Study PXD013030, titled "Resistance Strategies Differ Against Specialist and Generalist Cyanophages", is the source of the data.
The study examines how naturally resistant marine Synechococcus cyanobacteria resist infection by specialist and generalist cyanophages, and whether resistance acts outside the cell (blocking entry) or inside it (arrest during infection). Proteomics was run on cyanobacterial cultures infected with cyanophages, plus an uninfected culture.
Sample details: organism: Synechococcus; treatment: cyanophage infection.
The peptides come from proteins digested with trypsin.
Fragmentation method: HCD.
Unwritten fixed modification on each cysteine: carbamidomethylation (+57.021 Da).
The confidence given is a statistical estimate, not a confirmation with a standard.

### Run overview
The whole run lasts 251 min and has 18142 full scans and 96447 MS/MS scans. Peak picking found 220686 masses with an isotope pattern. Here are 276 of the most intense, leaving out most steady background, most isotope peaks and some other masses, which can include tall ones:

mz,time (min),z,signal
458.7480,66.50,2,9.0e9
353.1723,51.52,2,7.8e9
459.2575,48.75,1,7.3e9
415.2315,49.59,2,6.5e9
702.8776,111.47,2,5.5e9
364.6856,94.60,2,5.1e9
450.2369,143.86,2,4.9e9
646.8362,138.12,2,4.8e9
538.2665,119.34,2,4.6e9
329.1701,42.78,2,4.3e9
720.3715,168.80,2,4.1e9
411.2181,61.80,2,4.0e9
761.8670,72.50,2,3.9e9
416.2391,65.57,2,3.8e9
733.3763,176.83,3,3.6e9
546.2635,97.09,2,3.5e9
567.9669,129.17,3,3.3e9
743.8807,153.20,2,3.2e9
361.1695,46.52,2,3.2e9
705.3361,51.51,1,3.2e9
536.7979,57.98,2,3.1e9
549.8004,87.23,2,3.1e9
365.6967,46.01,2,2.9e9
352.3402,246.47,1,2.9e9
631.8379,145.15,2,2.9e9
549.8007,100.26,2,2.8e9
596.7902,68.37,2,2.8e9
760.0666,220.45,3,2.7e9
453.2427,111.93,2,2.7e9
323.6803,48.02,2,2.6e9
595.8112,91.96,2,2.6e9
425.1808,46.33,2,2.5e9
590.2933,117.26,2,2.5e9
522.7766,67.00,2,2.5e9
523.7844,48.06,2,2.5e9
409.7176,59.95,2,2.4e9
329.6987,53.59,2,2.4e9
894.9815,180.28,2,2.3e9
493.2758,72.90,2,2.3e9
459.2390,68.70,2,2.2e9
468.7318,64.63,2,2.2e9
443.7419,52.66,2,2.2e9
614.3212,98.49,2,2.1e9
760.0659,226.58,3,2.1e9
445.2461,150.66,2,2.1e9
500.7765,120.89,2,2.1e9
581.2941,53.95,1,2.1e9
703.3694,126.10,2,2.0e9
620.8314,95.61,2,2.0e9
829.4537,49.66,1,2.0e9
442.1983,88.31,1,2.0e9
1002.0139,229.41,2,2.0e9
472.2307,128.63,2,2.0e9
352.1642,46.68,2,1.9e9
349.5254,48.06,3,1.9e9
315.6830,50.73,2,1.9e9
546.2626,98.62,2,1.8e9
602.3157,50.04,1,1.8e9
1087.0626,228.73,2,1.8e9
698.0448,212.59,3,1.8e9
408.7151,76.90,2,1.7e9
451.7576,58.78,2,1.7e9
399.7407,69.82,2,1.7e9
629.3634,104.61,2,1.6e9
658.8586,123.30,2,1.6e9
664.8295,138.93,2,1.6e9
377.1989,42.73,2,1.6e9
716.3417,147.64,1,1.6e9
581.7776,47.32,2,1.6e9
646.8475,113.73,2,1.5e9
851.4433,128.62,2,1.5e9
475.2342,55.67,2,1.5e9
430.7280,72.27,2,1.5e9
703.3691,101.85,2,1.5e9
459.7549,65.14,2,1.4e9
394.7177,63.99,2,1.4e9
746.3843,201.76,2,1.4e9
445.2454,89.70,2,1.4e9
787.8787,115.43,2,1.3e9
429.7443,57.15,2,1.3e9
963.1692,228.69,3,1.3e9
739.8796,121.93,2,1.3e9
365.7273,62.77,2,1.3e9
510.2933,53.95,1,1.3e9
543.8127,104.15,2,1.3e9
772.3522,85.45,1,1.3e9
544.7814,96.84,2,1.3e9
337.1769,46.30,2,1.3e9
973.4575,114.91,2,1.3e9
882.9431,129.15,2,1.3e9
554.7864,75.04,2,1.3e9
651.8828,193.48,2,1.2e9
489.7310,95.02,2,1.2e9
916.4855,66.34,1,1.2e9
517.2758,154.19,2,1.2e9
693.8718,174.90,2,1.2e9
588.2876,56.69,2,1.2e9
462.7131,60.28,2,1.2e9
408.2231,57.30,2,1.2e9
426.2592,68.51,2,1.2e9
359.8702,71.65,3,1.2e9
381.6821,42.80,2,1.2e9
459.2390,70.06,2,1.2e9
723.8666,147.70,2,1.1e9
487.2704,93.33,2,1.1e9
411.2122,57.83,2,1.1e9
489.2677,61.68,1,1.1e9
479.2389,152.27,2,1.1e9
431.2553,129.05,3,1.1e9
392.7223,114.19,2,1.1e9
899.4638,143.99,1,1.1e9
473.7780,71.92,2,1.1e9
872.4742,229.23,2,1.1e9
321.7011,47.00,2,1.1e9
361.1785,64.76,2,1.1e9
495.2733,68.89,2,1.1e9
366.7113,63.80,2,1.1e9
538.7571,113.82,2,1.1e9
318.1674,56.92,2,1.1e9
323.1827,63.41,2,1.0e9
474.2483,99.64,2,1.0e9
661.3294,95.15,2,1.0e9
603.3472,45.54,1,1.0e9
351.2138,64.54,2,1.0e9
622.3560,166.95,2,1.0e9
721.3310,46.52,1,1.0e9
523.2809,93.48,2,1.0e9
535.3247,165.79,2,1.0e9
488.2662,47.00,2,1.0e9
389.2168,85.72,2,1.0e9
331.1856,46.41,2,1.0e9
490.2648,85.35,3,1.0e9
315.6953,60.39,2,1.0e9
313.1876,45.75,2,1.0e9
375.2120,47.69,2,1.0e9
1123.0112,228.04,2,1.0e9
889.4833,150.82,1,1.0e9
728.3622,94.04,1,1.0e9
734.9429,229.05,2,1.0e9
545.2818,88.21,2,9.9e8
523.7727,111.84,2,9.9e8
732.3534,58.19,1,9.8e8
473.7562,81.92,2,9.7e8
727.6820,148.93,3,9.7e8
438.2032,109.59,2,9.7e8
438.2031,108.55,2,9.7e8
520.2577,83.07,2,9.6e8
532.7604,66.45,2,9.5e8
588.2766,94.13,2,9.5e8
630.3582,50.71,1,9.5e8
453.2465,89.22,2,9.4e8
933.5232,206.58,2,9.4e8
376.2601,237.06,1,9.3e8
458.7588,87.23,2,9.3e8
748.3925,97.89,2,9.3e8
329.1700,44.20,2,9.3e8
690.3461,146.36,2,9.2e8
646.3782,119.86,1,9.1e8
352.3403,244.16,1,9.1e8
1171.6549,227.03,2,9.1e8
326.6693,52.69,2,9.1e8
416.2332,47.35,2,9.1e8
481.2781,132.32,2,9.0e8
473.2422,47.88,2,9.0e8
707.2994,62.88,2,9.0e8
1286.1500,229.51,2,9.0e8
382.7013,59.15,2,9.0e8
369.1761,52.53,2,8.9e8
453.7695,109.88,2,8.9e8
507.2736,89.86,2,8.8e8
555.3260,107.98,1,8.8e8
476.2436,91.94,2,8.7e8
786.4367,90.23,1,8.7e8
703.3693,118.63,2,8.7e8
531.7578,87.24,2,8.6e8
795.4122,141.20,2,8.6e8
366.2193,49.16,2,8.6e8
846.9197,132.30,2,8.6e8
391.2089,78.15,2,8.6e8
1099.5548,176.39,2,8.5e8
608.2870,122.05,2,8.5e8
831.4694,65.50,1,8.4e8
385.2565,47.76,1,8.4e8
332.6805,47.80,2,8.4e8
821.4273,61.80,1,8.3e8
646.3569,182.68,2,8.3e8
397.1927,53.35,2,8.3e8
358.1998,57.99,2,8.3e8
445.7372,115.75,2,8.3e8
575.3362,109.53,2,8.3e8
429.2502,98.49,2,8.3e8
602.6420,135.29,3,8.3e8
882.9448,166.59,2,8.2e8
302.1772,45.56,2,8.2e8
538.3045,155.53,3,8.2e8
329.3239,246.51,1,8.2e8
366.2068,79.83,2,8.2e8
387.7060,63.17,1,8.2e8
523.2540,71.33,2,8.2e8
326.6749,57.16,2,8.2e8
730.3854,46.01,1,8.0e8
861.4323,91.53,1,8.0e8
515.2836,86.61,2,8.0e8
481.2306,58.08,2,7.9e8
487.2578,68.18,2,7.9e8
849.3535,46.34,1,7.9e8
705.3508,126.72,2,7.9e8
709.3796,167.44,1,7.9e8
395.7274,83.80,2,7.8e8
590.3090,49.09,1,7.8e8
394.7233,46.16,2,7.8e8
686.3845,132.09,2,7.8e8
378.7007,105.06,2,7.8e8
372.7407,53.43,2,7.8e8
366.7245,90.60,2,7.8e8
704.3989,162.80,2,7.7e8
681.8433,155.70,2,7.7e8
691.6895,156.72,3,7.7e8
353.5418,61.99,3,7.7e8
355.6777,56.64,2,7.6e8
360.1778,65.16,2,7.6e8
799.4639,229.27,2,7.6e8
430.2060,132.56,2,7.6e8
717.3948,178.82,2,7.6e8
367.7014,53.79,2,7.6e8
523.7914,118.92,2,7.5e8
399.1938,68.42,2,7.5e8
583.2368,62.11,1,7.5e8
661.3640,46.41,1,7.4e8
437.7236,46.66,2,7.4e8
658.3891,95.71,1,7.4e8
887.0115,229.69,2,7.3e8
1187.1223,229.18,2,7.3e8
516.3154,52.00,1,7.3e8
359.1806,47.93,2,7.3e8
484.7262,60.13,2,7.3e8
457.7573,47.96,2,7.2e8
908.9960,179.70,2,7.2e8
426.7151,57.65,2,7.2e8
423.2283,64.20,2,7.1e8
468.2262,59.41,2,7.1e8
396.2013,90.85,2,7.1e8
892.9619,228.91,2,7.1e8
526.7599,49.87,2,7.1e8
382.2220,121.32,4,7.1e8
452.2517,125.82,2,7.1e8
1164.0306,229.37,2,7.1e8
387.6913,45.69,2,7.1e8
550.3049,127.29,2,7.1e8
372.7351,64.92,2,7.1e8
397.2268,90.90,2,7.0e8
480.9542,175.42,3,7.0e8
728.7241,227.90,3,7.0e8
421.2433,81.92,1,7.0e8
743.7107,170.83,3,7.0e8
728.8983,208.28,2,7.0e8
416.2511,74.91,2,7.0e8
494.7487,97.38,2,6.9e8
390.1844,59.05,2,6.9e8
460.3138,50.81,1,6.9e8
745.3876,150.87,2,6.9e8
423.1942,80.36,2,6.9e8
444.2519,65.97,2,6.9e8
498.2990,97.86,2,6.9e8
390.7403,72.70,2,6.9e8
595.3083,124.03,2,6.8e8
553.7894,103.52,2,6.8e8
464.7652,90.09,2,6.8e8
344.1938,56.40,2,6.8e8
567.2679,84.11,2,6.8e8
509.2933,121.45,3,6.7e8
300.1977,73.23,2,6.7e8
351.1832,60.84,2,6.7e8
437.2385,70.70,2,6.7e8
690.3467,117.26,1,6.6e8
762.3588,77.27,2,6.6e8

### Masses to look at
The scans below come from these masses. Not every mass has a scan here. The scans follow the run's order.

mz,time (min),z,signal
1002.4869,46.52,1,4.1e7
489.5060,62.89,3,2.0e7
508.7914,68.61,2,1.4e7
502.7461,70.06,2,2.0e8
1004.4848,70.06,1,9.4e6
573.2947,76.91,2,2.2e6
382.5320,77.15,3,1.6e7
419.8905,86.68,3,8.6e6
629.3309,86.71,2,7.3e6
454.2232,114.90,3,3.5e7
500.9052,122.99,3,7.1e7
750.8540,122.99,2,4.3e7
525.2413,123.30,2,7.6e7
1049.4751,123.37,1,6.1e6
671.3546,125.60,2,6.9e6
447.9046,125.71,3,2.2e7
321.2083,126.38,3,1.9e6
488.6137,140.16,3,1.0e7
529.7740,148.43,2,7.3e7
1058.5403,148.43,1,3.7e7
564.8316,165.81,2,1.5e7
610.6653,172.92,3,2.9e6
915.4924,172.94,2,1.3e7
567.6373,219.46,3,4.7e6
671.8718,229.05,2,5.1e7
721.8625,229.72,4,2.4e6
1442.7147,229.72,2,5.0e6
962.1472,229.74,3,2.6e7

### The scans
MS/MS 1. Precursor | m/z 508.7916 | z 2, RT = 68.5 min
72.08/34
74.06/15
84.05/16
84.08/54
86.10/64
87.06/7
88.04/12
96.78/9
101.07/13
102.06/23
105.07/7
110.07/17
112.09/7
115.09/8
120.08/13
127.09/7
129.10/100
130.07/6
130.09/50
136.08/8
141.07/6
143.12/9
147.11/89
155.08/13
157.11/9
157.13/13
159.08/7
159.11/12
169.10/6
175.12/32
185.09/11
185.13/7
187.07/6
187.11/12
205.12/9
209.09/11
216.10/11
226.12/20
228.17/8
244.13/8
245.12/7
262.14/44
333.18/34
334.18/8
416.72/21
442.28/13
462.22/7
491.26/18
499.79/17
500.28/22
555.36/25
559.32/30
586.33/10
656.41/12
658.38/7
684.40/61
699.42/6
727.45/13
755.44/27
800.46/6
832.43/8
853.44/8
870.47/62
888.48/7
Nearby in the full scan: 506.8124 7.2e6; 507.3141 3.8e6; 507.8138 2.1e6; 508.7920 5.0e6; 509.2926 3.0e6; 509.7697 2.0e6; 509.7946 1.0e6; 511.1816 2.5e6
Call: RLTALEADK
ID confidence: secure
Annotation: y1 at 147.11 | y2 at 262.14 | y3 at 333.18 | y4 at 462.22 | b4 at 442.28 | b5 at 555.36 | b6 at 684.40 | b7 at 755.44 | b8 at 870.47 | y1-H2O at 129.10 | y1-NH3 at 130.09 | y2-H2O at 244.13 | y2-NH3 at 245.12 | b8-NH3 at 853.44 | a6 at 656.41 | prec-H2O^2 at 499.79 | prec-NH3^2 at 500.28 | internal AL-CO at 157.13 | internal AD-CO at 159.08 | internal AL at 185.13 | internal AD at 187.07 | T immonium at 74.06 | E-H2O immonium at 84.05 | K-NH3 immonium at 84.08 | L/I immonium at 86.10 | D immonium at 88.04 | E immonium at 102.06 | R-NH3 immonium at 112.09

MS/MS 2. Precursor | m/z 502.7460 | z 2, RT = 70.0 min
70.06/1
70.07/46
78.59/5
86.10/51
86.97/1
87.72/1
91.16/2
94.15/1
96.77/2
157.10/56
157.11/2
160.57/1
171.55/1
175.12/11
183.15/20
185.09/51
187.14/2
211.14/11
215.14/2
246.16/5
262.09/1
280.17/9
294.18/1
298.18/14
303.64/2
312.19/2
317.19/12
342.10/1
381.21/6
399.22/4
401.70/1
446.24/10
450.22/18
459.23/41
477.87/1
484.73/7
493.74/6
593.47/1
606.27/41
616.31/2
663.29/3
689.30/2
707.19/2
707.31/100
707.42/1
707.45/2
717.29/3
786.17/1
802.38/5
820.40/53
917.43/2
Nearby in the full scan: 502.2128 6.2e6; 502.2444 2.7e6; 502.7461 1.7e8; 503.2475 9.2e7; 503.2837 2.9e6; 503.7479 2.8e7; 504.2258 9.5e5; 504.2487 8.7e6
Call: SPLTCEAAR
ID confidence: secure
Annotation: y1 at 175.12 | y2 at 246.16 | y3 at 317.19 | y4 at 446.24 | y5 at 606.27 | y5^2 at 303.64 | y6 at 707.31 | y7 at 820.40 | y8^2 at 459.23 | b2 at 185.09 | b3 at 298.18 | b4 at 399.22 | y6-H2O at 689.30 | y7-H2O at 802.38 | y7-H2O^2 at 401.70 | y8-H2O^2 at 450.22 | b3-H2O at 280.17 | b4-H2O at 381.21 | a2 at 157.10 | prec-H2O^2 at 493.74 | internal PL-CO at 183.15 | internal LT-CO at 187.14 | internal PL at 211.14 | internal LT at 215.14 | internal TC at 262.09 | internal PLT-H2O at 294.18 | internal PLT at 312.19 | P immonium at 70.07 | L/I immonium at 86.10

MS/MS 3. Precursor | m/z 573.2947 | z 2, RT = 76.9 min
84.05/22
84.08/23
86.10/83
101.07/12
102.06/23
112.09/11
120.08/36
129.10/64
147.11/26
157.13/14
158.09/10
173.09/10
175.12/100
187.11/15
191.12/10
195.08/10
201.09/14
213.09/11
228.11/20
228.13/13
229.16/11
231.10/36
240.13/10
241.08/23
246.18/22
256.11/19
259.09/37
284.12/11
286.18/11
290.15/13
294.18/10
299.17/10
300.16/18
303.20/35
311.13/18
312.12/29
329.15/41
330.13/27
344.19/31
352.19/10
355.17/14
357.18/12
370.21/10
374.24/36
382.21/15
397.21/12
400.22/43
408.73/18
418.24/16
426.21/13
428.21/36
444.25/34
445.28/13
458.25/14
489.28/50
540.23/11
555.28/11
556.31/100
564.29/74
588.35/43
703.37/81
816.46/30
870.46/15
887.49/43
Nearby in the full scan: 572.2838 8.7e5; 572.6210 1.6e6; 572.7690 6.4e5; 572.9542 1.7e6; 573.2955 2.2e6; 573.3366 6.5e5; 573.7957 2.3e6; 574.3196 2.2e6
Call: EEALDVAKDR
ID confidence: secure
Annotation: y1 at 175.12 | y2 at 290.15 | y3 at 418.24 | y4 at 489.28 | y5 at 588.35 | y6 at 703.37 | y6^2 at 352.19 | y7 at 816.46 | y7^2 at 408.73 | y8 at 887.49 | y8^2 at 444.25 | b2 at 259.09 | b3 at 330.13 | y1-NH3 at 158.09 | y7-NH3^2 at 400.22 | y8-NH3 at 870.46 | b2-H2O at 241.08 | b3-H2O at 312.12 | b5-H2O at 540.23 | a1 at 102.06 | a2 at 231.10 | prec-H2O^2 at 564.29 | internal EA-CO at 173.09 | internal EA at 201.09 | internal ALD at 300.16 | E-H2O immonium at 84.05 | K-NH3 immonium at 84.08 | L/I immonium at 86.10 | R-NH3 immonium at 112.09

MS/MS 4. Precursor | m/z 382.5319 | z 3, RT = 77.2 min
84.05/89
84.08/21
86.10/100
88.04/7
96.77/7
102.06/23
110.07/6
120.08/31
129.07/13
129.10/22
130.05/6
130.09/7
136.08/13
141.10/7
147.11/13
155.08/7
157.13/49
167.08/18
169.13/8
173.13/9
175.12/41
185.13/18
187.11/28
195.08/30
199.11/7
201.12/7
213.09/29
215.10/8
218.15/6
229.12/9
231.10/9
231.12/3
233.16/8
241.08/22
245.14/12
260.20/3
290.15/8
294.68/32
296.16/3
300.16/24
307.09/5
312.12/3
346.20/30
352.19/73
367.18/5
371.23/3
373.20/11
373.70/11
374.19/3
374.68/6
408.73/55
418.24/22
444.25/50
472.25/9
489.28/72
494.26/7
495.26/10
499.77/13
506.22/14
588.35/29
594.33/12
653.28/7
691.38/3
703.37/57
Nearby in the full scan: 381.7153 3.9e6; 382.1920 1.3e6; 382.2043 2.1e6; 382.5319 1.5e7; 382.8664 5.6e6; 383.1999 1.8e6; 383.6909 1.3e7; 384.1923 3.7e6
The same neutral mass as scan 3, in a different charge state and at about the same time. The peaks in common include that scan's y2, y3, y4, y5, y6, y6^2, y7^2 and y8^2.
Call: EEALDVAKDR
ID confidence: secure
Annotation: y1 at 175.12 | y2 at 290.15 | y3 at 418.24 | y4 at 489.28 | y4^2 at 245.14 | y5 at 588.35 | y5^2 at 294.68 | y6 at 703.37 | y6^2 at 352.19 | y7^2 at 408.73 | y8^2 at 444.25 | y4-NH3 at 472.25 | y9-H2O^2 at 499.77 | b2-H2O at 241.08 | b3-H2O at 312.12 | a1 at 102.06 | a2 at 231.10 | internal AL-CO at 157.13 | internal AL at 185.13 | internal DV-CO at 187.11 | internal LD-CO at 201.12 | internal DV at 215.10 | internal LD at 229.12 | internal ALD at 300.16 | E-H2O immonium at 84.05 | K-NH3 immonium at 84.08 | L/I immonium at 86.10 | D immonium at 88.04

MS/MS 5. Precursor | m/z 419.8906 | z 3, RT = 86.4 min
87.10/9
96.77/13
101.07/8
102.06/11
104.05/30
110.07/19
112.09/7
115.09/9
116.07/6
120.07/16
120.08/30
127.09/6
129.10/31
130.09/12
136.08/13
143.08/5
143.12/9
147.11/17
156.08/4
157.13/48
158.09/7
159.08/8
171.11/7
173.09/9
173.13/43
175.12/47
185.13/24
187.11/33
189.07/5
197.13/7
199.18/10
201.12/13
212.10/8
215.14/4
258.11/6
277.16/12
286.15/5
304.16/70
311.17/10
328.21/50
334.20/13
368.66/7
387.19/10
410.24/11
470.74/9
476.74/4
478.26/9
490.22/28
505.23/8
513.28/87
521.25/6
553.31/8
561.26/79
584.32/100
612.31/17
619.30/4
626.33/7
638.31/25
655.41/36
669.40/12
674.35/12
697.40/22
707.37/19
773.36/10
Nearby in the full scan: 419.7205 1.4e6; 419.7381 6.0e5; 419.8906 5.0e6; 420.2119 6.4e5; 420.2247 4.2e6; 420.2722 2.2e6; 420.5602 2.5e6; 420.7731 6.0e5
Call: RLQDAIAADER
ID confidence: secure
Annotation: y1 at 175.12 | y2 at 304.16 | y4 at 490.22 | y5 at 561.26 | y6 at 674.35 | b4 at 513.28 | b5 at 584.32 | b6 at 697.40 | y1-NH3 at 158.09 | y2-H2O at 286.15 | b2-NH3^2 at 127.09 | a6 at 669.40 | internal AAD at 258.11 | Q immonium at 101.07 | E immonium at 102.06 | R-NH3 immonium at 112.09

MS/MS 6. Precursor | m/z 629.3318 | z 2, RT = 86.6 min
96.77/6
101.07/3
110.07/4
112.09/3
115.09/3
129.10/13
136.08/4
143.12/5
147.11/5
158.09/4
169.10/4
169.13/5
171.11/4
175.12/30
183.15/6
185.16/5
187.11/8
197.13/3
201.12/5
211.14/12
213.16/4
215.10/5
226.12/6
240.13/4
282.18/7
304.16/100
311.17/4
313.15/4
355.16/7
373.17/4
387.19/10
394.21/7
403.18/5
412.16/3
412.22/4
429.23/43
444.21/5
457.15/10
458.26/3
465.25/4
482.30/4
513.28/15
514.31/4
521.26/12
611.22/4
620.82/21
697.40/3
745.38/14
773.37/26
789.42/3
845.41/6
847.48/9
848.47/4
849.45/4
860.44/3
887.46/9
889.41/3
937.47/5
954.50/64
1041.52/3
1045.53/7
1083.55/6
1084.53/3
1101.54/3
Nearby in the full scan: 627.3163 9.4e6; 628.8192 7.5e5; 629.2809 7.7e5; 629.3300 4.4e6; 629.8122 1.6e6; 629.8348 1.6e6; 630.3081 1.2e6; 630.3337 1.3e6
The same neutral mass as scan 5, at another charge and at about the same time. Shared peaks include that scan's b4, b6, y1 and y2.
Call: RLQDAIAADER
ID confidence: favoured
Annotation: y1 at 175.12 | y2 at 304.16 | y7 at 745.38 | b4 at 513.28 | b6 at 697.40 | b9 at 954.50 | b10 at 1083.55 | y1-NH3 at 158.09 | y10-NH3 at 1084.53 | b9-NH3 at 937.47 | prec-NH3^2 at 620.82 | Q immonium at 101.07 | R-NH3 immonium at 112.09

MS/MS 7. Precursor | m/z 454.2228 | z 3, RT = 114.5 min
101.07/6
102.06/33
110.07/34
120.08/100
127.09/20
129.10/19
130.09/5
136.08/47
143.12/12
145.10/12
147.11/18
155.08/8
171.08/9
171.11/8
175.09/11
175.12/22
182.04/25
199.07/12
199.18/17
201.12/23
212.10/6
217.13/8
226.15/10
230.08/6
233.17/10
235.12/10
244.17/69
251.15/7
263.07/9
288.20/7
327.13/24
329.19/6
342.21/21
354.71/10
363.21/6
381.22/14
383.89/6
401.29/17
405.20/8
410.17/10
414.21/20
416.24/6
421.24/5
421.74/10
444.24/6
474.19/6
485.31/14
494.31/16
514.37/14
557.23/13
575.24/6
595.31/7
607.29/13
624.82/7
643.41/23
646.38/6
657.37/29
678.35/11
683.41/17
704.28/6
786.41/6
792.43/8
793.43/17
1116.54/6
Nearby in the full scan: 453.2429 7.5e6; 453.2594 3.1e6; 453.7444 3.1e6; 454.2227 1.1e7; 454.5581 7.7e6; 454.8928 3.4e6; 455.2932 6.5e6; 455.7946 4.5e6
Call: FPGGDTEYLHPK
ID confidence: secure
Annotation: y1 at 147.11 | y2 at 244.17 | y3 at 381.22 | y4 at 494.31 | y5 at 657.37 | y5^2 at 329.19 | y6 at 786.41 | y7^2 at 444.24 | y10 at 1116.54 | y11^2 at 607.29 | y11^3 at 405.20 | b5 at 474.19 | b6 at 575.24 | b7 at 704.28 | y1-H2O at 129.10 | y1-NH3 at 130.09 | y2-H2O at 226.15 | y3-H2O at 363.21 | b6-H2O at 557.23 | a2 at 217.13 | internal PG-CO at 127.09 | internal PG at 155.08 | internal PGG at 212.10 | internal GGD at 230.08 | internal HP at 235.12 | internal LH at 251.15 | internal PGGD at 327.13 | internal YLH at 414.21 | E immonium at 102.06 | H immonium at 110.07 | F immonium at 120.08 | Y immonium at 136.08

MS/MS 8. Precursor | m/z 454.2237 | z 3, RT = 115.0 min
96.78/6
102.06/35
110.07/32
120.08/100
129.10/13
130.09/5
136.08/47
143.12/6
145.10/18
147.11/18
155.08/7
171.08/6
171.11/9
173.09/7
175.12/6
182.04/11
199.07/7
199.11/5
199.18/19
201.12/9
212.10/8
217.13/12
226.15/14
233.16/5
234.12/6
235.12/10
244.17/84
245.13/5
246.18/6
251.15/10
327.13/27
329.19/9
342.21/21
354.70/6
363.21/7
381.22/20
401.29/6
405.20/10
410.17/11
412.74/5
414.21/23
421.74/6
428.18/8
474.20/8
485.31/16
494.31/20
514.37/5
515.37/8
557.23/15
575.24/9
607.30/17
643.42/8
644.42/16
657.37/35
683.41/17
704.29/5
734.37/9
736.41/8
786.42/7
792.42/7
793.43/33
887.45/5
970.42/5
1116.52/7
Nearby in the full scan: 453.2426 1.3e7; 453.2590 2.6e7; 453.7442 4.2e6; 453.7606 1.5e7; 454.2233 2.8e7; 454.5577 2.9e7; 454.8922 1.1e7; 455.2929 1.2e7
The same precursor as scan 7. The peaks in common include scan 7's y3, y4, y5, y5^2, y6, y10, y11^2 and y11^3.
Call: FPGGDTEYLHPK
ID confidence: secure
Annotation: y1 at 147.11 | y2 at 244.17 | y3 at 381.22 | y4 at 494.31 | y5 at 657.37 | y5^2 at 329.19 | y6 at 786.42 | y7 at 887.45 | y10 at 1116.52 | y11^2 at 607.30 | y11^3 at 405.20 | b2 at 245.13 | b5 at 474.20 | b6 at 575.24 | b7 at 704.29 | y1-H2O at 129.10 | y1-NH3 at 130.09 | y2-H2O at 226.15 | y3-H2O at 363.21 | a2 at 217.13 | internal PG at 155.08 | internal PGG at 212.10 | internal LH at 251.15 | internal PGGD at 327.13 | internal YLH at 414.21 | internal PGGDT at 428.18 | E immonium at 102.06 | H immonium at 110.07 | F immonium at 120.08 | Y immonium at 136.08

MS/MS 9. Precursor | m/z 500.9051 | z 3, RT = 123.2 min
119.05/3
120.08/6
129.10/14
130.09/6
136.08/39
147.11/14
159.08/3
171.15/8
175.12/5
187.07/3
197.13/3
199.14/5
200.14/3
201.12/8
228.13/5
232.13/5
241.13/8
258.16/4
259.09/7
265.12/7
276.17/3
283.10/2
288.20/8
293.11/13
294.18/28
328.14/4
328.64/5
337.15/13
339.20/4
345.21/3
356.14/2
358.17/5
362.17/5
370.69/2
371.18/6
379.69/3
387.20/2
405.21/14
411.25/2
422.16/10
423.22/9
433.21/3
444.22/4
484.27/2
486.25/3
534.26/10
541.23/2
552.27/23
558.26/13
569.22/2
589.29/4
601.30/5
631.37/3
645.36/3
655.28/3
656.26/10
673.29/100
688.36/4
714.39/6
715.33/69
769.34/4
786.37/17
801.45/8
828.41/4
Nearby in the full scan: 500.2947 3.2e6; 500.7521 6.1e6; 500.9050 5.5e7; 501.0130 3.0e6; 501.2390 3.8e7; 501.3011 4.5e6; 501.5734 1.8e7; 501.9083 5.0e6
Call: TREGNDLYEEFK
ID confidence: secure
Annotation: y1 at 147.11 | y2 at 294.18 | y3 at 423.22 | y4 at 552.27 | y5 at 715.33 | y5^2 at 358.17 | y6 at 828.41 | b2 at 258.16 | b3 at 387.20 | b4 at 444.22 | b5 at 558.26 | b6 at 673.29 | b6^2 at 337.15 | b7 at 786.37 | y1-H2O at 129.10 | y1-NH3 at 130.09 | y2-H2O at 276.17 | y3-H2O at 405.21 | y4-H2O at 534.26 | b2-NH3 at 241.13 | b6-H2O at 655.28 | b6-NH3 at 656.26 | b6-H2O^2 at 328.14 | b6-NH3^2 at 328.64 | b7-NH3 at 769.34 | internal EG-CO at 159.08 | internal EG at 187.07 | internal EE at 259.09 | internal YE-CO at 265.12 | internal YE at 293.11 | internal YEE at 422.16 | internal YEEF at 569.22 | F immonium at 120.08 | Y immonium at 136.08

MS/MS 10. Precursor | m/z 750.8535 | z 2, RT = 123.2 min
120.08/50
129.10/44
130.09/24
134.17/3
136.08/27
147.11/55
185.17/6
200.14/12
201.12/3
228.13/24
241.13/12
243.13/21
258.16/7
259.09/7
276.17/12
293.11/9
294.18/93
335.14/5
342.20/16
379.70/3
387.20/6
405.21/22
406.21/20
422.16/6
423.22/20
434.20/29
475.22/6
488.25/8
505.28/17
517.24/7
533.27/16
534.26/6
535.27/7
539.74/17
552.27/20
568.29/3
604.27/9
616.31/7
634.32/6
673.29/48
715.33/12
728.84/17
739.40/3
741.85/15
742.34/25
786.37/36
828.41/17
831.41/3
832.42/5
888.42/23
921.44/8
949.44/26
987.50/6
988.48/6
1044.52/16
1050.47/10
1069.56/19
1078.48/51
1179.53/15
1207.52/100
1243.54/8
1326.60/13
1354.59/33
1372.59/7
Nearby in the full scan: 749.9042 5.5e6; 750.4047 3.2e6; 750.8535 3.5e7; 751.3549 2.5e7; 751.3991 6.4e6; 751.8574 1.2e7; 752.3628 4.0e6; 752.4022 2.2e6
Same neutral mass as scan 9, in a different charge state and at about the same time. Shared peaks include that scan's b6, b7, y1, y2, y3, y4, y5 and y6.
Call: TREGNDLYEEFK
ID confidence: secure
Annotation: y1 at 147.11 | y2 at 294.18 | y3 at 423.22 | y4 at 552.27 | y5 at 715.33 | y6 at 828.41 | y10 at 1243.54 | b2 at 258.16 | b3 at 387.20 | b6 at 673.29 | b7 at 786.37 | b8 at 949.44 | b8^2 at 475.22 | b9 at 1078.48 | b9^2 at 539.74 | b10 at 1207.52 | b10^2 at 604.27 | b11 at 1354.59 | y1-H2O at 129.10 | y1-NH3 at 130.09 | y2-H2O at 276.17 | y3-H2O at 405.21 | y4-H2O at 534.26 | b2-NH3 at 241.13 | a8 at 921.44 | a10 at 1179.53 | a11 at 1326.60 | prec-H2O^2 at 741.85 | prec-NH3^2 at 742.34 | internal EE at 259.09 | internal YE at 293.11 | internal YEE at 422.16 | F immonium at 120.08 | Y immonium at 136.08

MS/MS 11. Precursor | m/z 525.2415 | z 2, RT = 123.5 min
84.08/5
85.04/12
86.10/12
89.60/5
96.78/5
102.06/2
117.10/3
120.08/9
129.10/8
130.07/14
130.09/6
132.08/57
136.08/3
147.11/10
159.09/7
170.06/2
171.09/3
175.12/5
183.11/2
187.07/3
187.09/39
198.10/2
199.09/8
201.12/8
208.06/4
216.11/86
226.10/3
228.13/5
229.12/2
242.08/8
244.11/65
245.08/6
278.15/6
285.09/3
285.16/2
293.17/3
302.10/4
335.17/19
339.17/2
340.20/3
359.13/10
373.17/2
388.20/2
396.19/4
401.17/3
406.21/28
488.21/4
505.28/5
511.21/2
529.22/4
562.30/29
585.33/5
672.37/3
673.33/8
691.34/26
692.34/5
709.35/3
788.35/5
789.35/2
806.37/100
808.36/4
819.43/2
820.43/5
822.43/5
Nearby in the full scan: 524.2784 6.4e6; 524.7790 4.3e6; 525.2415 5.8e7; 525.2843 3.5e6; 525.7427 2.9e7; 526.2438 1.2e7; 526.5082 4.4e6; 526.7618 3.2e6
Call: GWDEGVAGMK
ID confidence: secure
Annotation: y1 at 147.11 | y2 at 278.15 | y3 at 335.17 | y4 at 406.21 | y5 at 505.28 | y6 at 562.30 | y7 at 691.34 | y8 at 806.37 | b2 at 244.11 | b3 at 359.13 | y1-H2O at 129.10 | y1-NH3 at 130.09 | y4-H2O at 388.20 | y7-H2O at 673.33 | y8-H2O at 788.35 | y8-NH3 at 789.35 | y9-NH3^2 at 488.21 | b2-H2O at 226.10 | a2 at 216.11 | internal EG at 187.07 | internal GVA at 228.13 | internal DE at 245.08 | internal GVAG at 285.16 | internal DEG at 302.10 | internal DEGV at 401.17 | K-NH3 immonium at 84.08 | E immonium at 102.06 | W immonium at 159.09

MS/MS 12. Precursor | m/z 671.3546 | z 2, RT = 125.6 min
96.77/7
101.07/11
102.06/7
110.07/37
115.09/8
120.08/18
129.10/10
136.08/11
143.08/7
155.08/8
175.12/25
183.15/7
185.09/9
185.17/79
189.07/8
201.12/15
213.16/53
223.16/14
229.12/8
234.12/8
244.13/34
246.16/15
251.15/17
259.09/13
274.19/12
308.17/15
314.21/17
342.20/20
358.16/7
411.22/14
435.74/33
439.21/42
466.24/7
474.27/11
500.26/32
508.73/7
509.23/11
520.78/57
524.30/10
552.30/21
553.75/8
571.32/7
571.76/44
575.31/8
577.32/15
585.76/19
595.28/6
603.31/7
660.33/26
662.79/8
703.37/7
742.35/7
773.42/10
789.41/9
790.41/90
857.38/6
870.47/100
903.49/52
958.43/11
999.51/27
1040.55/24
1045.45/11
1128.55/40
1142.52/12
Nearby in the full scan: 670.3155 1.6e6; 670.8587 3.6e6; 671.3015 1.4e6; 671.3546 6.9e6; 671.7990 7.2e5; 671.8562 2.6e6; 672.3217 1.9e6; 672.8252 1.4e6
Call: GMIHISQLSEAR
ID confidence: secure
Annotation: y1 at 175.12 | y2 at 246.16 | y5 at 575.31 | y6 at 703.37 | y7 at 790.41 | y8 at 903.49 | y9 at 1040.55 | y9^2 at 520.78 | y10^2 at 577.32 | b2 at 189.07 | b4 at 439.21 | b5 at 552.30 | a4 at 411.22 | a5 at 524.30 | internal HISQ at 466.24 | Q immonium at 101.07 | E immonium at 102.06 | H immonium at 110.07

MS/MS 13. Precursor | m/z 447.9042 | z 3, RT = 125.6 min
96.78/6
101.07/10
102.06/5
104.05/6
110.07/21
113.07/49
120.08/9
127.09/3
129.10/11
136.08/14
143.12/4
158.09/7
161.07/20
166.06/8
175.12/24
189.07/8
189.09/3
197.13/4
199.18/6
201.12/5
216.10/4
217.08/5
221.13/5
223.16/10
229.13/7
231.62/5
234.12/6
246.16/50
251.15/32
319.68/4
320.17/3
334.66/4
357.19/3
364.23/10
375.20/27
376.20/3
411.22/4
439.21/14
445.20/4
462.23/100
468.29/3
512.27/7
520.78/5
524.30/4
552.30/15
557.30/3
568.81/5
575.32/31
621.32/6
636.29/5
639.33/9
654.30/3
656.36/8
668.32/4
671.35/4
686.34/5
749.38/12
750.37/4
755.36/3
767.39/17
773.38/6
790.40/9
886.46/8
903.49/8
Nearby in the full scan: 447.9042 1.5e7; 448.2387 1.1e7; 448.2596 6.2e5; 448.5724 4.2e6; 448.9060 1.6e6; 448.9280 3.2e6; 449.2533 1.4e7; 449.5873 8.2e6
The same neutral mass as scan 12, in a different charge state and at about the same time. The peaks in common include scan 12's b4, b5, y1, y2, y5, y7, y8 and y9^2.
Call: GMIHISQLSEAR
ID confidence: secure
Annotation: y1 at 175.12 | y2 at 246.16 | y3 at 375.20 | y4 at 462.23 | y4^2 at 231.62 | y5 at 575.32 | y7 at 790.40 | y8 at 903.49 | y9^2 at 520.78 | b2 at 189.07 | b4 at 439.21 | b5 at 552.30 | b6 at 639.33 | b6^2 at 320.17 | b7 at 767.39 | y1-NH3 at 158.09 | y2-NH3 at 229.13 | y3-H2O at 357.19 | y4-NH3 at 445.20 | y5-H2O at 557.30 | y6-NH3 at 686.34 | y7-NH3 at 773.38 | y8-NH3 at 886.46 | y9-NH3^2 at 512.27 | y10-NH3^2 at 568.81 | b6-H2O at 621.32 | b7-H2O at 749.38 | a2 at 161.07 | a4 at 411.22 | a5 at 524.30 | prec^2 at 671.35 | internal SE-CO at 189.09 | internal IS at 201.12 | internal SQ at 216.10 | internal SE at 217.08 | internal IH-CO at 223.16 | internal IH at 251.15 | internal IHI at 364.23 | Q immonium at 101.07 | E immonium at 102.06 | M immonium at 104.05 | H immonium at 110.07

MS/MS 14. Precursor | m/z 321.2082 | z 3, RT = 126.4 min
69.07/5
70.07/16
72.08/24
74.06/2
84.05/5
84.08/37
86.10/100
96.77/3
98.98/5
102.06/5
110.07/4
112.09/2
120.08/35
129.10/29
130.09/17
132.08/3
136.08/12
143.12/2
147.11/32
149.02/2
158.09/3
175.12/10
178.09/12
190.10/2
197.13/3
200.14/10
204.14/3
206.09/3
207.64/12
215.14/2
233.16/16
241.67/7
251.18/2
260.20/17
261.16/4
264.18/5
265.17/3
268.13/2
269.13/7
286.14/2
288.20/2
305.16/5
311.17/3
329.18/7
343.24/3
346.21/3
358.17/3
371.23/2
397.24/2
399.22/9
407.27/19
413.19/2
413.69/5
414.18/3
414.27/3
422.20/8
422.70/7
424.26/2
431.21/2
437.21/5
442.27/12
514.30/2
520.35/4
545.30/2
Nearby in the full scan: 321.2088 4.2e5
Call: AKEILFLK
ID confidence: secure
Annotation: y1 at 147.11 | y1^2 at 74.06 | y2 at 260.20 | y3 at 407.27 | y3^2 at 204.14 | y4 at 520.35 | b2 at 200.14 | b3 at 329.18 | b4 at 442.27 | y1-H2O at 129.10 | y1-NH3 at 130.09 | b3-H2O at 311.17 | b4-H2O at 424.26 | a4 at 414.27 | internal LF-CO at 233.16 | internal LF at 261.16 | internal KEI at 371.23 | E-H2O immonium at 84.05 | K-NH3 immonium at 84.08 | L/I immonium at 86.10 | E immonium at 102.06 | F immonium at 120.08

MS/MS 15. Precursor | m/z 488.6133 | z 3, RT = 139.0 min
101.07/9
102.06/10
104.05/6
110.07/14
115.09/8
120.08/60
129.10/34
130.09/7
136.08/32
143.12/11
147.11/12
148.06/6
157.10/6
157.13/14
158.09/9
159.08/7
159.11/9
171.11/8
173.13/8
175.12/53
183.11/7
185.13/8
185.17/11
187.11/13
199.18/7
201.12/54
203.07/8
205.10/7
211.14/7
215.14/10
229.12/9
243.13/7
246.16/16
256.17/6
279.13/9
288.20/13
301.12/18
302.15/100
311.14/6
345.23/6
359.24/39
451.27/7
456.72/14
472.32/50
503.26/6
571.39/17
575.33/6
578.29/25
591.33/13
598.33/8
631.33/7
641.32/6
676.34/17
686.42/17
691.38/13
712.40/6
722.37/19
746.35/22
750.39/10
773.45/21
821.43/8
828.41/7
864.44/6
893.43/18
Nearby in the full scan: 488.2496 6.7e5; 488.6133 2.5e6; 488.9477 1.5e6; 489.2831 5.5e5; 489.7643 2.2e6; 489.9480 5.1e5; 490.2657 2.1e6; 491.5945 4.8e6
Call: K[Methyl]YGSAGISDVLIAR
ID confidence: favoured
Annotation: y1 at 175.12 | y2 at 246.16 | y3 at 359.24 | y4 at 472.32 | y5 at 571.39 | y6 at 686.42 | y7 at 773.45 | b6 at 578.29 | b7 at 691.38 | b9 at 893.43 | y1-NH3 at 158.09 | b5-H2O at 503.26 | Y immonium at 136.08

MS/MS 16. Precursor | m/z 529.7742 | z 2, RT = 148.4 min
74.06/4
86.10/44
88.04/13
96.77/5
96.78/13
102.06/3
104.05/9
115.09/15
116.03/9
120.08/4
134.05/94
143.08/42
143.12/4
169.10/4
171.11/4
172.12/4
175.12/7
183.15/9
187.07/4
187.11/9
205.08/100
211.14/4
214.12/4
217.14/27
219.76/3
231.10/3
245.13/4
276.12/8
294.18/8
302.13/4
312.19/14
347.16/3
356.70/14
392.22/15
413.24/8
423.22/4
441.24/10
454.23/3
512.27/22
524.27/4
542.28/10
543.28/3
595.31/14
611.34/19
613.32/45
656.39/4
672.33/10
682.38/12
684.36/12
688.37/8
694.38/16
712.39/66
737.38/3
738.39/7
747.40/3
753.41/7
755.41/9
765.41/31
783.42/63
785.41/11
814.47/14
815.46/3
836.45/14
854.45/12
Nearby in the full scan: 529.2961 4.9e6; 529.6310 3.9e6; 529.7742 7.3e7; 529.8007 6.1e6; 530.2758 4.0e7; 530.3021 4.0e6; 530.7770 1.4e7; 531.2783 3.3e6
Call: TPLTEAVAAAD
ID confidence: secure
Annotation: y1 at 134.05 | y2 at 205.08 | y3 at 276.12 | y4 at 347.16 | b3 at 312.19 | b4 at 413.24 | b5 at 542.28 | b6 at 613.32 | b7 at 712.39 | b8 at 783.42 | y1-H2O at 116.03 | y2-H2O at 187.07 | b3-H2O at 294.18 | b5-H2O at 524.27 | b6-H2O at 595.31 | b7-H2O at 694.38 | b8-H2O at 765.41 | b9-H2O at 836.45 | a1 at 74.06 | a2 at 171.11 | internal AA-CO at 115.09 | internal AA at 143.08 | internal PL-CO at 183.15 | internal PL at 211.14 | internal AAA at 214.12 | internal TE at 231.10 | internal TEA at 302.13 | internal PLTE at 441.24 | internal PLTEA at 512.27 | internal PLTEAV at 611.34 | L/I immonium at 86.10 | D immonium at 88.04 | E immonium at 102.06

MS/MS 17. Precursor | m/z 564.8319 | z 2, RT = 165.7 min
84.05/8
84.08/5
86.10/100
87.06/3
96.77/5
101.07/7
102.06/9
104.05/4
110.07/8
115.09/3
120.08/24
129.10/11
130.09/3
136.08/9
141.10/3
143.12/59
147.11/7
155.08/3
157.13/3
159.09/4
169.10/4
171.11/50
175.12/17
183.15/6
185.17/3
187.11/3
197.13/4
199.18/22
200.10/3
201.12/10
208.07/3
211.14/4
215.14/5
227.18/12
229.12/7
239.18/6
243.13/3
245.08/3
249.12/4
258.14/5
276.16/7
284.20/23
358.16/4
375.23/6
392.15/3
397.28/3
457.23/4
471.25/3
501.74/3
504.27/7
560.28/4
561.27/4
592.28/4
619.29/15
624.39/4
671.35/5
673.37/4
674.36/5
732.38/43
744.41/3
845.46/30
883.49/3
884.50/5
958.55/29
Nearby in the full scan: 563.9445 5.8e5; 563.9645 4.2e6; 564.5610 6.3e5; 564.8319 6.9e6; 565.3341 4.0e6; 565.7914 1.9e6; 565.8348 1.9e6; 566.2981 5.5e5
Call: AVLLLDEVEK
ID confidence: secure
Annotation: y1 at 147.11 | y2 at 276.16 | y3 at 375.23 | y4 at 504.27 | y5 at 619.29 | y6 at 732.38 | y7 at 845.46 | y8 at 958.55 | b2 at 171.11 | b3 at 284.20 | b4 at 397.28 | y1-H2O at 129.10 | y1-NH3 at 130.09 | y2-H2O at 258.14 | a2 at 143.12 | internal LL-CO at 199.18 | internal LD-CO at 201.12 | internal LL at 227.18 | internal LD at 229.12 | internal DE at 245.08 | internal LDE at 358.16 | internal LDEV at 457.23 | internal LLDE at 471.25 | E-H2O immonium at 84.05 | K-NH3 immonium at 84.08 | L/I immonium at 86.10 | E immonium at 102.06

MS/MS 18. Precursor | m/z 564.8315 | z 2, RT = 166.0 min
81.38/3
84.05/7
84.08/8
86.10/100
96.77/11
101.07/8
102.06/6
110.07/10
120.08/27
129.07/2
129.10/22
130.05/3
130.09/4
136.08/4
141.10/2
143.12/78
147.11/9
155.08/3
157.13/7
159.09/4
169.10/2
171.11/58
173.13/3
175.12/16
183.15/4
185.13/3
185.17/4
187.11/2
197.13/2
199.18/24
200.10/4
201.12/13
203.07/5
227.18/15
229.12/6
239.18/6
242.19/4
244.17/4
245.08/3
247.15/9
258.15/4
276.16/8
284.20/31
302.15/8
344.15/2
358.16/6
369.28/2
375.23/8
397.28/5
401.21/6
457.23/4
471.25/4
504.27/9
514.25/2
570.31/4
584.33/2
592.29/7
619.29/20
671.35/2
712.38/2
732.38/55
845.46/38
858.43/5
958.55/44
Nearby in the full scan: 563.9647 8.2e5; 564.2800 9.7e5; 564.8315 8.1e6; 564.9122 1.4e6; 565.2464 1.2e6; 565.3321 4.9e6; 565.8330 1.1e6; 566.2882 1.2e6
Same precursor as scan 17 and at about the same time. Recurring here: that scan's y1, y2, y3, y4, y5, y6, y7 and y8.
Call: AVLLLDEVEK
ID confidence: secure
Annotation: y1 at 147.11 | y2 at 276.16 | y3 at 375.23 | y4 at 504.27 | y5 at 619.29 | y6 at 732.38 | y7 at 845.46 | y8 at 958.55 | b2 at 171.11 | b3 at 284.20 | b4 at 397.28 | y1-H2O at 129.10 | y1-NH3 at 130.09 | y2-H2O at 258.15 | a2 at 143.12 | a4 at 369.28 | internal LL-CO at 199.18 | internal LD-CO at 201.12 | internal LL at 227.18 | internal LD at 229.12 | internal DE at 245.08 | internal DEV at 344.15 | internal LDE at 358.16 | internal LDEV at 457.23 | internal LLDE at 471.25 | E-H2O immonium at 84.05 | K-NH3 immonium at 84.08 | L/I immonium at 86.10 | E immonium at 102.06

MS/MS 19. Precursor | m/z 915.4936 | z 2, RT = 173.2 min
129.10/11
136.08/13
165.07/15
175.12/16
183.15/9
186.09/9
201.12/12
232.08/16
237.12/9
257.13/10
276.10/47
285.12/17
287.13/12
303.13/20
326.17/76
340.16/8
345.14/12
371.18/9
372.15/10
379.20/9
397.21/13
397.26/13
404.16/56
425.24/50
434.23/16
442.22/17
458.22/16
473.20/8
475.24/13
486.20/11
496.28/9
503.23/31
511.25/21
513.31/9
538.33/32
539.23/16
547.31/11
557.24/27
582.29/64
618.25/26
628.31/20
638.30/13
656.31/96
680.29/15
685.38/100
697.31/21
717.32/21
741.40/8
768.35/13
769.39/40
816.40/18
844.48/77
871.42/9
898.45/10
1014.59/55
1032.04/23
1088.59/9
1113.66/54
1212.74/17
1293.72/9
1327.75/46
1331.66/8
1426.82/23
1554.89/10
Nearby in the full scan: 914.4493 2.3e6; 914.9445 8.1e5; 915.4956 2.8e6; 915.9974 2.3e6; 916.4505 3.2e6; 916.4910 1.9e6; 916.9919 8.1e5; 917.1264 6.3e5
Call: M[Oxidation]QNVEVVVAPSLLTEGK
ID confidence: probable
Annotation: y4 at 434.23 | y5 at 547.31 | y8 at 844.48 | y10 at 1014.59 | y11 at 1113.66 | y12 at 1212.74 | y15 at 1554.89 | b2 at 276.10 | b5 at 618.25 | b6 at 717.32 | b7 at 816.40 | y1-H2O at 129.10 | b8-NH3 at 898.45

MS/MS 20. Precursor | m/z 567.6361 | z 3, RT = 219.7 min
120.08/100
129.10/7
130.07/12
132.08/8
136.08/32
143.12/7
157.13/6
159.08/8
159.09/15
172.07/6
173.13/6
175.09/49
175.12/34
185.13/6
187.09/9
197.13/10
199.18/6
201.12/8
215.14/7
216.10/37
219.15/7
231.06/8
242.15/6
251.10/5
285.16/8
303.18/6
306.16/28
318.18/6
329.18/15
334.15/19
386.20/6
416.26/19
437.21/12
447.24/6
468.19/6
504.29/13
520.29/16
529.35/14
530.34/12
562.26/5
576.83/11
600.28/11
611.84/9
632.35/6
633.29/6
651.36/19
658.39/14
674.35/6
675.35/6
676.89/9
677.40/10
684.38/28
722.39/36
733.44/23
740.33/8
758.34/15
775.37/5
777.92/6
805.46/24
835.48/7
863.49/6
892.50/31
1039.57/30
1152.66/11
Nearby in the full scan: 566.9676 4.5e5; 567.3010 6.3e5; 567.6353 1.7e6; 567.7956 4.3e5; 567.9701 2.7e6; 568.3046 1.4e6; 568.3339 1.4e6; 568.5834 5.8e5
Call: FWSQIFGIAFSNKR
ID confidence: secure
Annotation: y1 at 175.12 | y4 at 504.29 | y5 at 651.36 | y6 at 722.39 | y7 at 835.48 | y8 at 892.50 | y9 at 1039.57 | y9^2 at 520.29 | y10 at 1152.66 | y10^2 at 576.83 | y12^2 at 684.38 | b2 at 334.15 | y11-NH3^2 at 632.35 | a2 at 306.16 | internal IA-CO at 157.13 | internal IA at 185.13 | internal SQ at 216.10 | internal QI at 242.15 | internal IFG at 318.18 | internal SQI at 329.18 | F immonium at 120.08 | W immonium at 159.09

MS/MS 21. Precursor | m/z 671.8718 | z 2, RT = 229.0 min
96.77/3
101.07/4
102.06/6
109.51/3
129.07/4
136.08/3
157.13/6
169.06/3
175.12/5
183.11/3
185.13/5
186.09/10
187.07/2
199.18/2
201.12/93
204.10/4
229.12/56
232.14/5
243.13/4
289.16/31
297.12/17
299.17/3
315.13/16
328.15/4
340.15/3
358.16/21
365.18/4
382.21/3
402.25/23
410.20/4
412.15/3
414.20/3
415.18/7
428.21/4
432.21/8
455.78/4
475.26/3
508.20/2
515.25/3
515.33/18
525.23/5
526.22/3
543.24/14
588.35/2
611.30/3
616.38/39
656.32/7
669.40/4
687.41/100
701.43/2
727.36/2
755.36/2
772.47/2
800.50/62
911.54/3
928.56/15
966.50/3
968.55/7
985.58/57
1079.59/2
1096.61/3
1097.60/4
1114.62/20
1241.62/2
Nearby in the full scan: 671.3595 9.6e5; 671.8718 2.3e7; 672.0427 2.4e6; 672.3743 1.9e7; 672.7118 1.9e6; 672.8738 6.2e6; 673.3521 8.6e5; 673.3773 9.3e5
Call: DLEGQIATLLGGR
ID confidence: secure
Annotation: y1 at 175.12 | y2 at 232.14 | y3 at 289.16 | y4 at 402.25 | y5 at 515.33 | y6 at 616.38 | y7 at 687.41 | y8 at 800.50 | y9 at 928.56 | y10 at 985.58 | y11 at 1114.62 | b2 at 229.12 | b3 at 358.16 | b4 at 415.18 | b5 at 543.24 | b6 at 656.32 | b7 at 727.36 | y7-H2O at 669.40 | y9-NH3 at 911.54 | y9-H2O^2 at 455.78 | y10-NH3 at 968.55 | y11-H2O at 1096.61 | y11-NH3 at 1097.60 | b3-H2O at 340.15 | b5-H2O at 525.23 | b5-NH3 at 526.22 | a2 at 201.12 | a5 at 515.25 | internal IA-CO at 157.13 | internal EG-H2O at 169.06 | internal IA at 185.13 | internal GQ at 186.09 | internal EG at 187.07 | internal LE at 243.13 | internal EGQ-H2O at 297.12 | internal GQI at 299.17 | internal EGQ at 315.13 | internal LEGQ at 428.21 | Q immonium at 101.07 | E immonium at 102.06

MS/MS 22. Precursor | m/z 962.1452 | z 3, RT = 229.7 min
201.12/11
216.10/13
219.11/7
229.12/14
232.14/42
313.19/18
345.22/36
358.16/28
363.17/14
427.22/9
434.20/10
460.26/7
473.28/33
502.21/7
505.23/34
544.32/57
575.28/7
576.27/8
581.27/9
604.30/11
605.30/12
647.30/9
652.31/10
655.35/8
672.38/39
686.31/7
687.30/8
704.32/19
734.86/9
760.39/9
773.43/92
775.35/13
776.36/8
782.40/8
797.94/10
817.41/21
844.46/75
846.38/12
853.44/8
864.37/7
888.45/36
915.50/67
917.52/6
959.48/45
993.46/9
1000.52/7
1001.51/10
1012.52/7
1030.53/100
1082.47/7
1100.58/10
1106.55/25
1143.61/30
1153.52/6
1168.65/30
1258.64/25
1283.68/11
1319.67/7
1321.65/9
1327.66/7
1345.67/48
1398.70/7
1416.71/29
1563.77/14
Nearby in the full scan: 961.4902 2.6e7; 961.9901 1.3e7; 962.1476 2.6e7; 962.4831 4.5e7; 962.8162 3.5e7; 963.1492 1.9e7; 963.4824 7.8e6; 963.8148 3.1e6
Call: LAQFDELAAFSQFASDLDAATQAQLGR
ID confidence: secure
Annotation: y2 at 232.14 | y3 at 345.22 | y4 at 473.28 | y5 at 544.32 | y6 at 672.38 | y7 at 773.43 | y8 at 844.46 | y9 at 915.50 | y10 at 1030.53 | y11 at 1143.61 | y12 at 1258.64 | y13 at 1345.67 | y14 at 1416.71 | y15 at 1563.77 | b3 at 313.19 | b4 at 460.26 | b5 at 575.28 | b6 at 704.32 | b7 at 817.41 | b8 at 888.45 | b9 at 959.48 | b10 at 1106.55 | b12 at 1321.65 | y6-NH3 at 655.35 | y10-H2O at 1012.52 | y13-H2O at 1327.66 | y14-H2O at 1398.70 | b6-H2O at 686.31 | b6-NH3 at 687.30 | internal DL-CO at 201.12 | internal SQ at 216.10 | internal AF at 219.11 | internal DL at 229.12 | internal DEL at 358.16 | internal FSQ at 363.17 | internal AFSQ at 434.20 | internal FDEL at 505.23

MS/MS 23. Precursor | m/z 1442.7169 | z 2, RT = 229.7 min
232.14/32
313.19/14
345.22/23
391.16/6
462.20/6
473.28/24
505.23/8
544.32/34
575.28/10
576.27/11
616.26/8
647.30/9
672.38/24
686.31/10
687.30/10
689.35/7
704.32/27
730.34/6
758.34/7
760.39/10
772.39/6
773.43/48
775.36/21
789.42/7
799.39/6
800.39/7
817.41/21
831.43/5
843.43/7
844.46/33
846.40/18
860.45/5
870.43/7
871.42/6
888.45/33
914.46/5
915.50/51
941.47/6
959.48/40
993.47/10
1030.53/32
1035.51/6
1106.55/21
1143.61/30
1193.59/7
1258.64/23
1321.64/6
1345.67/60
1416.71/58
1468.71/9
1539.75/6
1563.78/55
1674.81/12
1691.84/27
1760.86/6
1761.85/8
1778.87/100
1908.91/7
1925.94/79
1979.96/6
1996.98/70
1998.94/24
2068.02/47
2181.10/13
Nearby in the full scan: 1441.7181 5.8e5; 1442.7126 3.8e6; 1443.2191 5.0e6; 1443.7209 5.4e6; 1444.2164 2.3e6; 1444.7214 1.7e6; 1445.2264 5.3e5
The same neutral mass as scan 22, in a different charge state and at about the same time. Shared peaks include that scan's y8, y9, y10, y11, y12, y13, y14 and y15.
Call: LAQFDELAAFSQFASDLDAATQAQLGR
ID confidence: secure
Annotation: y2 at 232.14 | y3 at 345.22 | y4 at 473.28 | y5 at 544.32 | y6 at 672.38 | y7 at 773.43 | y8 at 844.46 | y9 at 915.50 | y10 at 1030.53 | y11 at 1143.61 | y12 at 1258.64 | y13 at 1345.67 | y14 at 1416.71 | y15 at 1563.78 | y16 at 1691.84 | y17 at 1778.87 | y18 at 1925.94 | y19 at 1996.98 | y20 at 2068.02 | y21 at 2181.10 | b3 at 313.19 | b5 at 575.28 | b6 at 704.32 | b7 at 817.41 | b8 at 888.45 | b9 at 959.48 | b10 at 1106.55 | b11 at 1193.59 | b12 at 1321.64 | b13 at 1468.71 | b14 at 1539.75 | y16-NH3 at 1674.81 | y17-H2O at 1760.86 | y17-NH3 at 1761.85 | y18-NH3 at 1908.91 | b6-H2O at 686.31 | b6-NH3 at 687.30 | b7-H2O at 799.39 | b8-H2O at 870.43 | b8-NH3 at 871.42 | b9-H2O at 941.47 | a7 at 789.42 | a8 at 860.45 | internal QFD at 391.16 | internal AQFD at 462.20 | internal FDEL at 505.23

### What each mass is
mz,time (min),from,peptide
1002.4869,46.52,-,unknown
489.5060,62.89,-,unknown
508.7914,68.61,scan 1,RLTALEADK
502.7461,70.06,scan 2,SPLTCEAAR
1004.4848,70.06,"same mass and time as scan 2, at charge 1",SPLTCEAAR
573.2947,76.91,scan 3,EEALDVAKDR
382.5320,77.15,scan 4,EEALDVAKDR
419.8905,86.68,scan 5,RLQDAIAADER
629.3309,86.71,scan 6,RLQDAIAADER (uncertain)
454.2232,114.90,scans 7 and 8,FPGGDTEYLHPK
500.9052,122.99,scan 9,TREGNDLYEEFK
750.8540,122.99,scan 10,TREGNDLYEEFK
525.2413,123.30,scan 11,GWDEGVAGMK
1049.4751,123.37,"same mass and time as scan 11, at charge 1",GWDEGVAGMK
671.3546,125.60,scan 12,GMIHISQLSEAR
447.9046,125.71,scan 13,GMIHISQLSEAR
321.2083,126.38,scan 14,AKEILFLK
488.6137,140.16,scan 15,K[Methyl]YGSAGISDVLIAR (uncertain)
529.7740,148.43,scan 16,TPLTEAVAAAD
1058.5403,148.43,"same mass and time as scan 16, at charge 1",TPLTEAVAAAD
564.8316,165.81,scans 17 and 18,AVLLLDEVEK
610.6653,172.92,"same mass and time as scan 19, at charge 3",M[Oxidation]QNVEVVVAPSLLTEGK
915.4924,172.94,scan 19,M[Oxidation]QNVEVVVAPSLLTEGK
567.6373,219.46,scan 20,FWSQIFGIAFSNKR
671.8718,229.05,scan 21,DLEGQIATLLGGR
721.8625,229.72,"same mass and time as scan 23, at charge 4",LAQFDELAAFSQFASDLDAATQAQLGR
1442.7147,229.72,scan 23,LAQFDELAAFSQFASDLDAATQAQLGR
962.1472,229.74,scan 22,LAQFDELAAFSQFASDLDAATQAQLGR